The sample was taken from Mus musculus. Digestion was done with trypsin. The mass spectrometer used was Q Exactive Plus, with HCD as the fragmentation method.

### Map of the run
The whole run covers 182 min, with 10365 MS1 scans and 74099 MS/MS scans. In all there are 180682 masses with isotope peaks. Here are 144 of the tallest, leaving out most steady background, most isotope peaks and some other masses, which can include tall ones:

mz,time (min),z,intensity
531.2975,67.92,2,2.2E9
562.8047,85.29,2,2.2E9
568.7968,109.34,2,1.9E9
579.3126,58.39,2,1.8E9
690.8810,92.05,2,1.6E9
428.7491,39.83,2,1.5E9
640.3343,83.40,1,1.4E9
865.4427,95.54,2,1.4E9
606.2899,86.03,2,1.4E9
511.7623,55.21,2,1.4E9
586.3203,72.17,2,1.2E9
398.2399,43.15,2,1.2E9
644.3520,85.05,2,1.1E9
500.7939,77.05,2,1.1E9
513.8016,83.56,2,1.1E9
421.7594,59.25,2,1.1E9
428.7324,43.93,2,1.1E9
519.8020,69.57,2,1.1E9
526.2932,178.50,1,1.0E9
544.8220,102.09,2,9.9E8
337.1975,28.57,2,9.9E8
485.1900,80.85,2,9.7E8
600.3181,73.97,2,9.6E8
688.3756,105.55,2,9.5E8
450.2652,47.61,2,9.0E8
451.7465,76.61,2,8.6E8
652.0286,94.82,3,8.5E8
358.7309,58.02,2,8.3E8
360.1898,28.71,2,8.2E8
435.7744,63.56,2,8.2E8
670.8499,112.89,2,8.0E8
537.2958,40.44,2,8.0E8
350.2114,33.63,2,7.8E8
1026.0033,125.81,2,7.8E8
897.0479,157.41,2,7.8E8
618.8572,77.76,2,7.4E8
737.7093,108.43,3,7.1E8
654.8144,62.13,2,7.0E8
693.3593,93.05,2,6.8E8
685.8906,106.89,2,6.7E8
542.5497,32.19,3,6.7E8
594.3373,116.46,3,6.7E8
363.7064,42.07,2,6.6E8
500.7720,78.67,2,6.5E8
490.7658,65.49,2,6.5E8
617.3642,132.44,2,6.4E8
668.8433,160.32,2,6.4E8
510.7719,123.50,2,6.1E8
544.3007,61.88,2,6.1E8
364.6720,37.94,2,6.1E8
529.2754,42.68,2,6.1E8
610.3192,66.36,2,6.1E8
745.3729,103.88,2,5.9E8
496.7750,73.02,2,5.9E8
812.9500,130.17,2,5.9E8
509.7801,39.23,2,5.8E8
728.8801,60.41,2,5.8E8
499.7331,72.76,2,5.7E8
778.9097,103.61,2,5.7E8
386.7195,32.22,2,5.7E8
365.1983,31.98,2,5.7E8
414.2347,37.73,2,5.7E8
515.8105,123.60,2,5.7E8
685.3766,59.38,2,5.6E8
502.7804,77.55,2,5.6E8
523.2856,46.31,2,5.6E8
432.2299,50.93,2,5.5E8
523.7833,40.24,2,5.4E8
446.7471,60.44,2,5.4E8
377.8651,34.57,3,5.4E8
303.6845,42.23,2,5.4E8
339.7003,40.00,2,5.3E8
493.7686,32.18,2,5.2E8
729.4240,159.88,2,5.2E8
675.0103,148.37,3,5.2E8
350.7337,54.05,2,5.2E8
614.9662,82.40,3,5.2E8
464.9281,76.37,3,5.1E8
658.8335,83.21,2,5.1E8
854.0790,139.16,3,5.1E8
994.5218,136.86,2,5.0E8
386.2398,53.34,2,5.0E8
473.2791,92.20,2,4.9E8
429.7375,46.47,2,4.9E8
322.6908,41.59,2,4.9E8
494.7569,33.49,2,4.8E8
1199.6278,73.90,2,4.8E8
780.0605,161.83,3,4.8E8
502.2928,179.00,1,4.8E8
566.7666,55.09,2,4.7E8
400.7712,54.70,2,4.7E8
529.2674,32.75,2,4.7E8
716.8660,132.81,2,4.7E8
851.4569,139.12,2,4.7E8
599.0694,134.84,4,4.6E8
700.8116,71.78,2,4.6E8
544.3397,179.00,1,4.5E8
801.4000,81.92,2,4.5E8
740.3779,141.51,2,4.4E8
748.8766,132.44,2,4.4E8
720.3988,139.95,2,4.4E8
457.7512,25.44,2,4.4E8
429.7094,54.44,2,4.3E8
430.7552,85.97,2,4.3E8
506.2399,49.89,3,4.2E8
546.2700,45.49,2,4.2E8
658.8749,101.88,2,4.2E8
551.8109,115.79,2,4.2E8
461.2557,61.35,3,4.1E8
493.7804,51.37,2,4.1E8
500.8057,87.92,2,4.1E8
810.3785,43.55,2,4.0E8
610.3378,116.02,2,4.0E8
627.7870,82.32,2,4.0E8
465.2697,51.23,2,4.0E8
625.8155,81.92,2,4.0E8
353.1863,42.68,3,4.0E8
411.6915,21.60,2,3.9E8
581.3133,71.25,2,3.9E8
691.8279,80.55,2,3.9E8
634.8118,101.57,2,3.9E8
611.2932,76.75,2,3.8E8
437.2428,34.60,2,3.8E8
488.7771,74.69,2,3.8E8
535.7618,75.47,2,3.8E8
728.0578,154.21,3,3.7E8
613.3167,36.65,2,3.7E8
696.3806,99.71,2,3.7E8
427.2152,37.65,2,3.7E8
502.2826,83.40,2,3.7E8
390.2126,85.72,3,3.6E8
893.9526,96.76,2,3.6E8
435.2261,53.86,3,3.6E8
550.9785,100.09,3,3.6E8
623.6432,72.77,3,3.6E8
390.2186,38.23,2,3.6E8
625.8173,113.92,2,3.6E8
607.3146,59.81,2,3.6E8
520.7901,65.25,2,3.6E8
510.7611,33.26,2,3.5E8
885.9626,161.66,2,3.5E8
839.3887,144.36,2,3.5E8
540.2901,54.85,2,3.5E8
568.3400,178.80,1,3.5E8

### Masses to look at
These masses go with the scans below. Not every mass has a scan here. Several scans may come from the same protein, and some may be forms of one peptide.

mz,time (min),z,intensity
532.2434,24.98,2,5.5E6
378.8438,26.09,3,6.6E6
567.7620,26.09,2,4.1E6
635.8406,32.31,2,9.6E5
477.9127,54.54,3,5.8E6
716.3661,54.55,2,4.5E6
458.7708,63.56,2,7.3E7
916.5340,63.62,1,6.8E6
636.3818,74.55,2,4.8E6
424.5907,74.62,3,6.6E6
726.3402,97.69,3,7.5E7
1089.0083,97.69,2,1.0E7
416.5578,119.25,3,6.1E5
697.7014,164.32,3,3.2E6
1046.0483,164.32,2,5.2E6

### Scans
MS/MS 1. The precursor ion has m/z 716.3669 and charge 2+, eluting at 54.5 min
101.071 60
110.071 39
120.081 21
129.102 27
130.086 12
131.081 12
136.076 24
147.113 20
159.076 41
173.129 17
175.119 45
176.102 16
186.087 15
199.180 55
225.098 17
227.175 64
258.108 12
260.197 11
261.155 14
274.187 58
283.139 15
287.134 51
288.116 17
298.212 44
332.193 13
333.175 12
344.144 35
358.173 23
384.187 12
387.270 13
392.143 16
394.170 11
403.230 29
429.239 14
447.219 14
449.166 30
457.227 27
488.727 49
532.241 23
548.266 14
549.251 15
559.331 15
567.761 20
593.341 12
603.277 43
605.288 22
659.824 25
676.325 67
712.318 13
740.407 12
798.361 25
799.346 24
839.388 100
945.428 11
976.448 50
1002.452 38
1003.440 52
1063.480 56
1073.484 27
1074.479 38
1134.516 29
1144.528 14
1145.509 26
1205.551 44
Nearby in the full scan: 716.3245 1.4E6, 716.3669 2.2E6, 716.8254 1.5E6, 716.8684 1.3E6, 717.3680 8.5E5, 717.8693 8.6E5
Top candidate: LLAASHYASDEVR
Probability: 99%
Fragment assignments: 110.071 (imm H) | 131.081 (AS-CO internal) | 136.076 (imm Y) | 159.076 (AS internal) | 175.119 (y1) | 199.180 (a2) | 225.098 (SH internal) | 227.175 (b2) | 274.187 (y2) | 298.212 (b3) | 344.144 (DEV internal) | 403.230 (y3) | 488.727 (y8²⁺) | 532.241 (y9²⁺) | 567.761 (y10²⁺) | 593.341 (b6) | 603.277 (y11²⁺) | 605.288 (y5) | 659.824 (y12²⁺) | 676.325 (y6) | 839.388 (y7) | 976.448 (y8) | 1063.480 (y9) | 1134.516 (y10) | 1205.551 (y11)

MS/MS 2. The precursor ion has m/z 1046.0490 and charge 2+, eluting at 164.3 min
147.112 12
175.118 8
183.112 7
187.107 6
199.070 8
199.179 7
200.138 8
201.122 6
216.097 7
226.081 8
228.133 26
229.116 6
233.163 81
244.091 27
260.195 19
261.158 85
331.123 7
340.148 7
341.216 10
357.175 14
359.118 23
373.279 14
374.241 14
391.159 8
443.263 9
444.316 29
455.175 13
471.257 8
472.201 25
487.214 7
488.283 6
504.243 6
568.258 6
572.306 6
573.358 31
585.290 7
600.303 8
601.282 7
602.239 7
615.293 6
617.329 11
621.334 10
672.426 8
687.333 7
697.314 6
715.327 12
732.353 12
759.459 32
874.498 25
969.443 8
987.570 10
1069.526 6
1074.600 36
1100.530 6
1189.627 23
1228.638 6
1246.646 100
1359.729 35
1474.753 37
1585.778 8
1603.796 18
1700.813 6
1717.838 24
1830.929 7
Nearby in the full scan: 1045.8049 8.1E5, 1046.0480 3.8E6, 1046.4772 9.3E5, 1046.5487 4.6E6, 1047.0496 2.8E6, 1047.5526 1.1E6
Top candidate: FLLNEDLGDSLDSVEALLK
Probability: 99%
Fragment assignments: 147.112 (y1) | 183.112 (SL-H2O internal) | 187.107 (SV internal) | 200.138 (LN-CO internal) | 201.122 (SL internal) | 216.097 (NE-CO internal) | 226.081 (NE-H2O internal) | 228.133 (LN internal) | 229.116 (DL internal) | 233.163 (a2) | 244.091 (NE internal) | 260.195 (y2) | 261.158 (b2) | 341.216 (LLN internal) | 357.175 (LNE internal) | 359.118 (NED internal) | 373.279 (y3) | 374.241 (b3) | 444.316 (y4) | 471.257 (b4-NH3) | 472.201 (LNED internal) | 488.283 (b4) | 573.358 (y5) | 600.303 (b5-NH3) | 617.329 (b5) | 672.426 (y6) | 715.327 (b6-NH3) | 732.353 (b6) | 759.459 (y7) | 987.570 (y9) | 1074.600 (y10) | 1189.627 (y11) | 1228.638 (y12-H2O) | 1246.646 (y12) | 1359.729 (y13) | 1474.753 (y14) | 1585.778 (y15-H2O) | 1603.796 (y15) | 1717.838 (y16) | 1830.929 (y17)

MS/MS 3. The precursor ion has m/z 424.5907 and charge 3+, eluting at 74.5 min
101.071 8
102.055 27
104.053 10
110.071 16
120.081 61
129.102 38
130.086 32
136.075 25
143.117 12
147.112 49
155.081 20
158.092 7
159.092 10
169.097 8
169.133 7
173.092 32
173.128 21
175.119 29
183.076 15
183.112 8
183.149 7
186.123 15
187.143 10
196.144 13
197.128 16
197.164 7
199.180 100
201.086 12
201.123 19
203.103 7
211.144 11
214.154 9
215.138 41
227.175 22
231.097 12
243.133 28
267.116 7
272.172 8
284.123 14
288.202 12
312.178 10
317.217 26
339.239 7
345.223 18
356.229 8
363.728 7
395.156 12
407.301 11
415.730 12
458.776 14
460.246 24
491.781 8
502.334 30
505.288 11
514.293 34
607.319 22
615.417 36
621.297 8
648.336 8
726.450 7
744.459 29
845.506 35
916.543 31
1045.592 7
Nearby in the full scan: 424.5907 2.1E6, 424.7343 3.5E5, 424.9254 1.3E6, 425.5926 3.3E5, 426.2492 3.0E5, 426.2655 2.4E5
Top candidate: LLEATELK(+57.02)GIK
Probability: 75%
Fragment assignments: 102.055 (imm E) | 129.102 (y1-H2O) | 130.086 (y1-NH3) | 147.112 (y1) | 199.180 (a2) | 227.175 (b2) | 317.217 (y3) | 356.229 (LK(+57.02)G internal) | 363.728 (y6-H2O²⁺) | 458.776 (y8²⁺) | 502.334 (y4) | 514.293 (y9-H2O²⁺) | 615.417 (y5) | 726.450 (y6-H2O) | 744.459 (y6) | 845.506 (y7) | 916.543 (y8) | 1045.592 (y9)

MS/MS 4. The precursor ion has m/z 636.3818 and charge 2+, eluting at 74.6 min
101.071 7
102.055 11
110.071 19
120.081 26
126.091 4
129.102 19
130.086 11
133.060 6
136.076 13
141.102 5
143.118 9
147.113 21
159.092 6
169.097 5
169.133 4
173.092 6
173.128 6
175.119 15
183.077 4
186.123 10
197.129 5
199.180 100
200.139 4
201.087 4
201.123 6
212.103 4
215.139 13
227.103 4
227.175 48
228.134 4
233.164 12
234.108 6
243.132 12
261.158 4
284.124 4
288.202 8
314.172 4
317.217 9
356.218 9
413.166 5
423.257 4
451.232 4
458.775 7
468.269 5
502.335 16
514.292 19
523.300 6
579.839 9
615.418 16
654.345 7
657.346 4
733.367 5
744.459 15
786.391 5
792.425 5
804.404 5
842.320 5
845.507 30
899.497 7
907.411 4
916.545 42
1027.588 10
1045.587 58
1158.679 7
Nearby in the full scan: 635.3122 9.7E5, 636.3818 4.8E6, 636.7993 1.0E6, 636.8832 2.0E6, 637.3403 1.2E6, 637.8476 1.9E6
Top candidate: LLEATELK(+57.02)GIK
Probability: 75%
Fragment assignments: 102.055 (imm E) | 129.102 (y1-H2O) | 130.086 (y1-NH3) | 147.113 (y1) | 173.092 (AT internal) | 183.077 (EA-H2O internal) | 199.180 (a2) | 201.087 (EA internal) | 215.139 (LE-CO internal) | 227.175 (b2) | 243.132 (LE internal) | 314.172 (LEA internal) | 317.217 (y3) | 356.218 (b3) | 423.257 (y7²⁺) | 458.775 (y8²⁺) | 502.335 (y4) | 514.292 (y9-H2O²⁺) | 523.300 (y9²⁺) | 579.839 (y10²⁺) | 615.418 (y5) | 657.346 (b6) | 744.459 (y6) | 845.507 (y7) | 916.545 (y8) | 1045.587 (y9) | 1158.679 (y10)

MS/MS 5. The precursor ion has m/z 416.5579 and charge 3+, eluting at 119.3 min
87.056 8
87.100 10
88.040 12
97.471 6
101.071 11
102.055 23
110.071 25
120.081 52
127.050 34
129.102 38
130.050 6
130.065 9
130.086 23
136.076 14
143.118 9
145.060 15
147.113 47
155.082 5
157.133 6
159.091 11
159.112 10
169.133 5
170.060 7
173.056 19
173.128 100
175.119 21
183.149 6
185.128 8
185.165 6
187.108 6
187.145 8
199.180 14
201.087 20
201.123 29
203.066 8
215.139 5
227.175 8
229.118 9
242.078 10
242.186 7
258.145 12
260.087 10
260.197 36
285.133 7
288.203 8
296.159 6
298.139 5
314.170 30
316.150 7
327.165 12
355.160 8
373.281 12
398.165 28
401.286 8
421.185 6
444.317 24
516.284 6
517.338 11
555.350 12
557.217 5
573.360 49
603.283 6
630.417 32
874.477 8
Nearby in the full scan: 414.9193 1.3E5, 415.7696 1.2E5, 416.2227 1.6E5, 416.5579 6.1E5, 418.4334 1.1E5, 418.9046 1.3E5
Top candidate: GDSLDSVEALIK via the M+1 peak
Probability: 50%
Next best: GDSLDSVEALLK via the M+1 peak (50%)
Mass alone cannot separate the I and L versions.
Fragment assignments (first sequence): 88.040 (imm D) | 102.055 (imm E) | 129.102 (y1-H2O) | 130.086 (y1-NH3) | 145.060 (a2) | 147.113 (y1) | 173.056 (b2) | 187.145 (y3²⁺) | 242.078 (b3-H2O) | 242.186 (y2-H2O) | 260.087 (b3) | 260.197 (y2) | 296.159 (EAL-H2O internal) | 298.139 (DSL-H2O internal) | 314.170 (EAL internal) | 316.150 (DSL internal) | 355.160 (b4-H2O) | 373.281 (y3) | 444.317 (y4) | 555.350 (y5-H2O) | 557.217 (b6-H2O) | 573.360 (y5)

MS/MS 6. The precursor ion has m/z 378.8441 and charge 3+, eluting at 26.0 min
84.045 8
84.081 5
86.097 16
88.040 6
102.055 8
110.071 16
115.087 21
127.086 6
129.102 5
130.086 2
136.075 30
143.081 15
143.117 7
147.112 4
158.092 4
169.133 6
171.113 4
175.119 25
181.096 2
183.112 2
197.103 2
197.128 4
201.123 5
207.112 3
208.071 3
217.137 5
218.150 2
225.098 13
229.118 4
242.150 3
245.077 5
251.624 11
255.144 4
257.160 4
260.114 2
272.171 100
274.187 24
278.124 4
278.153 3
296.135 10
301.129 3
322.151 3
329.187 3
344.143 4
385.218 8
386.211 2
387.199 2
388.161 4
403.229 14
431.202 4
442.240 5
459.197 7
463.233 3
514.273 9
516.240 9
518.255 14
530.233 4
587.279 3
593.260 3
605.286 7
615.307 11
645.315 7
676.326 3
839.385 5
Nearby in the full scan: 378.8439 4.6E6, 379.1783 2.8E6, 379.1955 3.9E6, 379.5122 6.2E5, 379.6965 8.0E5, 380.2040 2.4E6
Relative to scan 1, this peptide measures about 297.21 Da lighter. Shared peaks include that scan's y1, y2, y3, y5, y6 and y7. Moved by the same mass: that scan's b6 to 296.135 (b3 here).
Top candidate: ASHYASDEVR
Probability: 99%
Fragment assignments: 84.045 (imm E-H2O) | 88.040 (imm D) | 102.055 (imm E) | 110.071 (imm H) | 136.075 (imm Y) | 158.092 (y1-NH3) | 175.119 (y1) | 257.160 (y2-NH3) | 274.187 (y2) | 278.124 (b3-H2O) | 296.135 (b3) | 344.143 (DEV internal) | 385.218 (y3-H2O) | 388.161 (SHY internal) | 403.229 (y3) | 431.202 (a4) | 459.197 (b4) | 518.255 (y4) | 530.233 (b5) | 587.279 (y5-H2O) | 605.286 (y5) | 676.326 (y6) | 839.385 (y7)

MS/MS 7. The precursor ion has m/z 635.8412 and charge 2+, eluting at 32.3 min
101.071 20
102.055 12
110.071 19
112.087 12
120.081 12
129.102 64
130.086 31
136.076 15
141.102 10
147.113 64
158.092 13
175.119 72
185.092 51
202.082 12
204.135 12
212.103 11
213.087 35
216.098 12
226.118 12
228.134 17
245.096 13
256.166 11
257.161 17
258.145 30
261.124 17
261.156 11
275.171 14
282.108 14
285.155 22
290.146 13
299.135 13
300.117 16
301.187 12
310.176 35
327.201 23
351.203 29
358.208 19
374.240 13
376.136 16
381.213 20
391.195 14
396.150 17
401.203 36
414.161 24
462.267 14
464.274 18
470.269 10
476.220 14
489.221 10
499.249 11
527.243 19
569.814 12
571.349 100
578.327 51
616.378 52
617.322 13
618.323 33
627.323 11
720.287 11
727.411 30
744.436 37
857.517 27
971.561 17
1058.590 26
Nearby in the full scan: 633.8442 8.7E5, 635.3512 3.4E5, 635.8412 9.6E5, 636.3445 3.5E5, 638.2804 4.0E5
Top candidate: DPSNLQGK(+57.02)VQK
Probability: 75%
Fragment assignments: 101.071 (imm Q) | 129.102 (y1-H2O) | 130.086 (y1-NH3) | 147.113 (y1) | 185.092 (a2) | 202.082 (SN internal) | 213.087 (b2) | 228.134 (NL internal) | 257.161 (y2-H2O) | 258.145 (y2-NH3) | 275.171 (y2) | 282.108 (b3-H2O) | 299.135 (PSN internal) | 300.117 (b3) | 374.240 (y3) | 396.150 (b4-H2O) | 414.161 (b4) | 470.269 (QGK(+57.02)V internal) | 499.249 (a5) | 527.243 (b5) | 569.814 (y10-NH3²⁺) | 578.327 (y10²⁺) | 616.378 (y5) | 627.323 (precursor-NH3²⁺) | 727.411 (y6-NH3) | 744.436 (y6) | 857.517 (y7) | 971.561 (y8) | 1058.590 (y9)

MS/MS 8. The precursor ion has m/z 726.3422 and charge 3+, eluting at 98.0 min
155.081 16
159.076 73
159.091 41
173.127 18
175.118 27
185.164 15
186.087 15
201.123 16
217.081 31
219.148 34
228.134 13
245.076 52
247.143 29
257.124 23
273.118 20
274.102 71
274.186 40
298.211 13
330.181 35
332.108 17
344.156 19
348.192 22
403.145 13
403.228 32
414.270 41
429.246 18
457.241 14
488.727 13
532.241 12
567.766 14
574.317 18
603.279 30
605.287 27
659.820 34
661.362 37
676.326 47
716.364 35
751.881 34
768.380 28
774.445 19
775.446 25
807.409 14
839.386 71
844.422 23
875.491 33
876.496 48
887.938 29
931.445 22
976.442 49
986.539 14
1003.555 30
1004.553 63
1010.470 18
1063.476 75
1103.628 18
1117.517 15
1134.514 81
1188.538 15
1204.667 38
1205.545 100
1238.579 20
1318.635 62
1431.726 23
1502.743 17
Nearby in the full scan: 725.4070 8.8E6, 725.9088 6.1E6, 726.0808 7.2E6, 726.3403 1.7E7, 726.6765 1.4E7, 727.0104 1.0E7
Relative to scan 1, this peptide measures about 745.29 Da heavier. The peaks in common include that scan's y8²⁺, y9, y9²⁺, y10, y10²⁺, y11, y11²⁺ and y12²⁺.
Top candidate: SADESGQALLAASHYASDEVR
Probability: 99%
Fragment assignments: 159.076 (b2) | 175.118 (y1) | 186.087 (GQ internal) | 217.081 (ES internal) | 245.076 (DE internal) | 257.124 (GQA internal) | 273.118 (SGQ internal) | 274.102 (b3) | 274.186 (y2) | 298.211 (ALL internal) | 332.108 (DES internal) | 344.156 (SGQA internal) | 403.145 (b4) | 403.228 (y3) | 488.727 (y8²⁺) | 532.241 (y9²⁺) | 567.766 (y10²⁺) | 603.279 (y11²⁺) | 605.287 (y5) | 659.820 (y12²⁺) | 676.326 (y6) | 716.364 (y13²⁺) | 751.881 (y14²⁺) | 839.386 (y7) | 844.422 (y16²⁺) | 887.938 (y17²⁺) | 976.442 (y8) | 1063.476 (y9) | 1134.514 (y10) | 1205.545 (y11) | 1318.635 (y12) | 1431.726 (y13) | 1502.743 (y14)
Likely interfering peptide: FVTVQTISGTGALR, 2+, precursor 725.41. Ions: 247.143 (b2) | 348.192 (b3) | 661.362 (y7) | 774.445 (y8) | 875.491 (y9) | 1003.555 (y10)

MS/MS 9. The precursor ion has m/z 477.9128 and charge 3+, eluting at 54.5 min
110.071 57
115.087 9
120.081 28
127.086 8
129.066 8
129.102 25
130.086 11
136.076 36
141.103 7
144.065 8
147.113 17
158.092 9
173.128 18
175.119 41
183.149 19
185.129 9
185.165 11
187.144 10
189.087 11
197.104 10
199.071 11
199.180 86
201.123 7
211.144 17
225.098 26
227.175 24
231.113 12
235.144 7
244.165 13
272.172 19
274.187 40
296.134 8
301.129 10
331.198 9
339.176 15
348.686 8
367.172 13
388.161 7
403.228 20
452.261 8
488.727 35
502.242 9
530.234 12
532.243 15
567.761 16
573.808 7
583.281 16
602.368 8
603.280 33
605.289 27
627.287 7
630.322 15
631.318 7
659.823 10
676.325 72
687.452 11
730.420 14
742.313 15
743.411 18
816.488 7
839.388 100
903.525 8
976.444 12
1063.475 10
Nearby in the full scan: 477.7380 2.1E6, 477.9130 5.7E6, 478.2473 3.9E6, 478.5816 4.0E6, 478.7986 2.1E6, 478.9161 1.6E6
Same neutral mass as scan 1, at another charge and at about the same time. The peaks in common include that scan's y7, y8, y8²⁺, y9, y9²⁺, y10²⁺, y11²⁺ and y12²⁺.
Top candidate: LLAASHYASDEVR
Probability: 99%
Fragment assignments: 110.071 (imm H) | 136.076 (imm Y) | 158.092 (y1-NH3) | 175.119 (y1) | 185.129 (LA internal) | 197.104 (SH-CO internal) | 199.180 (a2) | 225.098 (SH internal) | 227.175 (b2) | 274.187 (y2) | 296.134 (ASH internal) | 301.129 (HY internal) | 367.172 (AASH internal) | 388.161 (SHY internal) | 403.228 (y3) | 488.727 (y8²⁺) | 532.243 (y9²⁺) | 567.761 (y10²⁺) | 603.280 (y11²⁺) | 605.289 (y5) | 659.823 (y12²⁺) | 676.325 (y6) | 839.388 (y7) | 976.444 (y8) | 1063.475 (y9)

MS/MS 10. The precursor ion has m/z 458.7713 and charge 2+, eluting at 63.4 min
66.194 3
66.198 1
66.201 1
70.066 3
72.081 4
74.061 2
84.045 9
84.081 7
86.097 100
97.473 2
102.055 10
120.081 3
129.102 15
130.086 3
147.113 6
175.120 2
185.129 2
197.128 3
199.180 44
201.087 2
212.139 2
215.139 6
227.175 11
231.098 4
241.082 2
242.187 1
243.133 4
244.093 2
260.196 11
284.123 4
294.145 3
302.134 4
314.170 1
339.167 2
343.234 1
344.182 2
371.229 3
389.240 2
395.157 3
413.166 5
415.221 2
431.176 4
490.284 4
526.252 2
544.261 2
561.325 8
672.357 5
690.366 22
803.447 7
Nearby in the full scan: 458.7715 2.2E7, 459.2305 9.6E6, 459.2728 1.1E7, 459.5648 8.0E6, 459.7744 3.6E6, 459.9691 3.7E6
Top candidate: LLEATELK
Probability: 99%
Fragment assignments: 74.061 (imm T) | 84.045 (imm E-H2O) | 84.081 (imm K-NH3) | 86.097 (imm L/I) | 102.055 (imm E) | 129.102 (y1-H2O) | 130.086 (y1-NH3) | 147.113 (y1) | 199.180 (a2) | 201.087 (EA internal) | 215.139 (LE-CO internal) | 227.175 (b2) | 231.098 (TE internal) | 242.187 (y2-H2O) | 243.133 (LE internal) | 260.196 (y2) | 284.123 (EAT-H2O internal) | 302.134 (EAT internal) | 314.170 (LEA internal) | 344.182 (TEL internal) | 371.229 (y3-H2O) | 389.240 (y3) | 415.221 (LEAT internal) | 431.176 (EATE internal) | 490.284 (y4) | 561.325 (y5) | 672.357 (y6-H2O) | 690.366 (y6) | 803.447 (y7)

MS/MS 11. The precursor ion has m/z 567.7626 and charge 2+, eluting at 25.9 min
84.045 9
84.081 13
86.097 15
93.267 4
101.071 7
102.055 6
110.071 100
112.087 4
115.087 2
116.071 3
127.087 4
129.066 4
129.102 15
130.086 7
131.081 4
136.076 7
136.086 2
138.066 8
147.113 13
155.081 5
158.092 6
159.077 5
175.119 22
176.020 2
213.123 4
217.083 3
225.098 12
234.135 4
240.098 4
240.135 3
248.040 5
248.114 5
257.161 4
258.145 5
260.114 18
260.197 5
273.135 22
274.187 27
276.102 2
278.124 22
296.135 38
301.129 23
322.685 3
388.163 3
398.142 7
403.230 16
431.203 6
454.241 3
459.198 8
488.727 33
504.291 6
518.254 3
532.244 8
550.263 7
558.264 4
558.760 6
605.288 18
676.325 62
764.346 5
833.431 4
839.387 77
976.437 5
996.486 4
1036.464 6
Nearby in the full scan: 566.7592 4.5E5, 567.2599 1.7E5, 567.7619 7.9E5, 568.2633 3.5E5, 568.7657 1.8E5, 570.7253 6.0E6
Same neutral mass as scan 6, at another charge and at about the same time. Shared peaks include that scan's b4, y1, y2, y3, y4, y5, y6 and y7.
Top candidate: ASHYASDEVR
Probability: 99%
Fragment assignments: 84.045 (imm E-H2O) | 102.055 (imm E) | 110.071 (imm H) | 112.087 (imm R-NH3) | 131.081 (a2) | 136.076 (imm Y) | 158.092 (y1-NH3) | 159.077 (b2) | 175.119 (y1) | 225.098 (SH internal) | 257.161 (y2-NH3) | 273.135 (HY-CO internal) | 274.187 (y2) | 278.124 (b3-H2O) | 296.135 (b3) | 301.129 (HY internal) | 388.163 (SHY internal) | 403.230 (y3) | 431.203 (a4) | 459.198 (b4) | 488.727 (y8²⁺) | 518.254 (y4) | 532.244 (y9²⁺) | 558.760 (precursor-H2O²⁺) | 605.288 (y5) | 676.325 (y6) | 839.387 (y7)

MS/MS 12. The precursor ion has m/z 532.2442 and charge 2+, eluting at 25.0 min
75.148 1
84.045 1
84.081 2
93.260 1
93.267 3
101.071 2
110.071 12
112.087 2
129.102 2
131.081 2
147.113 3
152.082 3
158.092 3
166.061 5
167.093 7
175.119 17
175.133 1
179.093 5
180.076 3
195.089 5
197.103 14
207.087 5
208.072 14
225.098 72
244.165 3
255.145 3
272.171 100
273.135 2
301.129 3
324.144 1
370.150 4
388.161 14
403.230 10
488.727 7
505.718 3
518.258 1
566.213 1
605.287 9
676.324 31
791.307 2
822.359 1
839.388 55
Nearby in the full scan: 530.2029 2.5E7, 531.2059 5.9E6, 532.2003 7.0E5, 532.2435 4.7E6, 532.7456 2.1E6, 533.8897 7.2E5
Compared with scan 6, this peptide measures about 71.04 Da lighter. Shared peaks include that scan's y1, y3, y4, y5, y6 and y7. Shifted by that mass: scan 6's b3 to 225.098 (b2 here), b4 to 388.161 (b3 here).
Top candidate: SHYASDEVR
Probability: 99%
Fragment assignments: 84.045 (imm E-H2O) | 110.071 (imm H) | 112.087 (imm R-NH3) | 158.092 (y1-NH3) | 175.119 (y1) | 197.103 (a2) | 207.087 (b2-H2O) | 225.098 (b2) | 273.135 (HY-CO internal) | 301.129 (HY internal) | 370.150 (b3-H2O) | 388.161 (b3) | 403.230 (y3) | 488.727 (y8²⁺) | 518.258 (y4) | 605.287 (y5) | 676.324 (y6) | 822.359 (y7-NH3) | 839.388 (y7)

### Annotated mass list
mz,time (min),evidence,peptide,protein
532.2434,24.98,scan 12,SHYASDEVR,Sptan1
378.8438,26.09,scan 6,ASHYASDEVR,Sptan1
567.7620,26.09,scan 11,ASHYASDEVR,Sptan1
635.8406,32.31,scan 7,DPSNLQGK(+57.02)VQK (uncertain),"Sptan1, if the peptide is right"
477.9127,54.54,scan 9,LLAASHYASDEVR,Sptan1
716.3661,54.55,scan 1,LLAASHYASDEVR,Sptan1
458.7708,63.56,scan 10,LLEATELK,Sptan1
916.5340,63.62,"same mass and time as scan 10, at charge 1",LLEATELK,Sptan1
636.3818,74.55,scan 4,LLEATELK(+57.02)GIK (uncertain),"Sptan1, if the peptide is right"
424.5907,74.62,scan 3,LLEATELK(+57.02)GIK (uncertain),"Sptan1, if the peptide is right"
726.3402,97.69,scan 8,SADESGQALLAASHYASDEVR,Sptan1
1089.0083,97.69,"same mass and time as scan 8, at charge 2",SADESGQALLAASHYASDEVR,Sptan1
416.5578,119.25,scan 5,GDSLDSVEALIK via the M+1 peak (I or L uncertain),Sptan1
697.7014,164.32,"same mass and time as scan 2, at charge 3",FLLNEDLGDSLDSVEALLK,Sptan1
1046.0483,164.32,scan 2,FLLNEDLGDSLDSVEALLK,Sptan1

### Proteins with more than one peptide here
- Scans 1, 2, 5, 6, 8, 9, 10, 11 and 12: 7 peptides of Spectrin alpha chain, non-erythrocytic 1 (Sptan1, P16546). These scans cover residues 419-439, 489-507 and 663-670 of its 2472 residues. Scans 3, 4 and 7 may belong here too.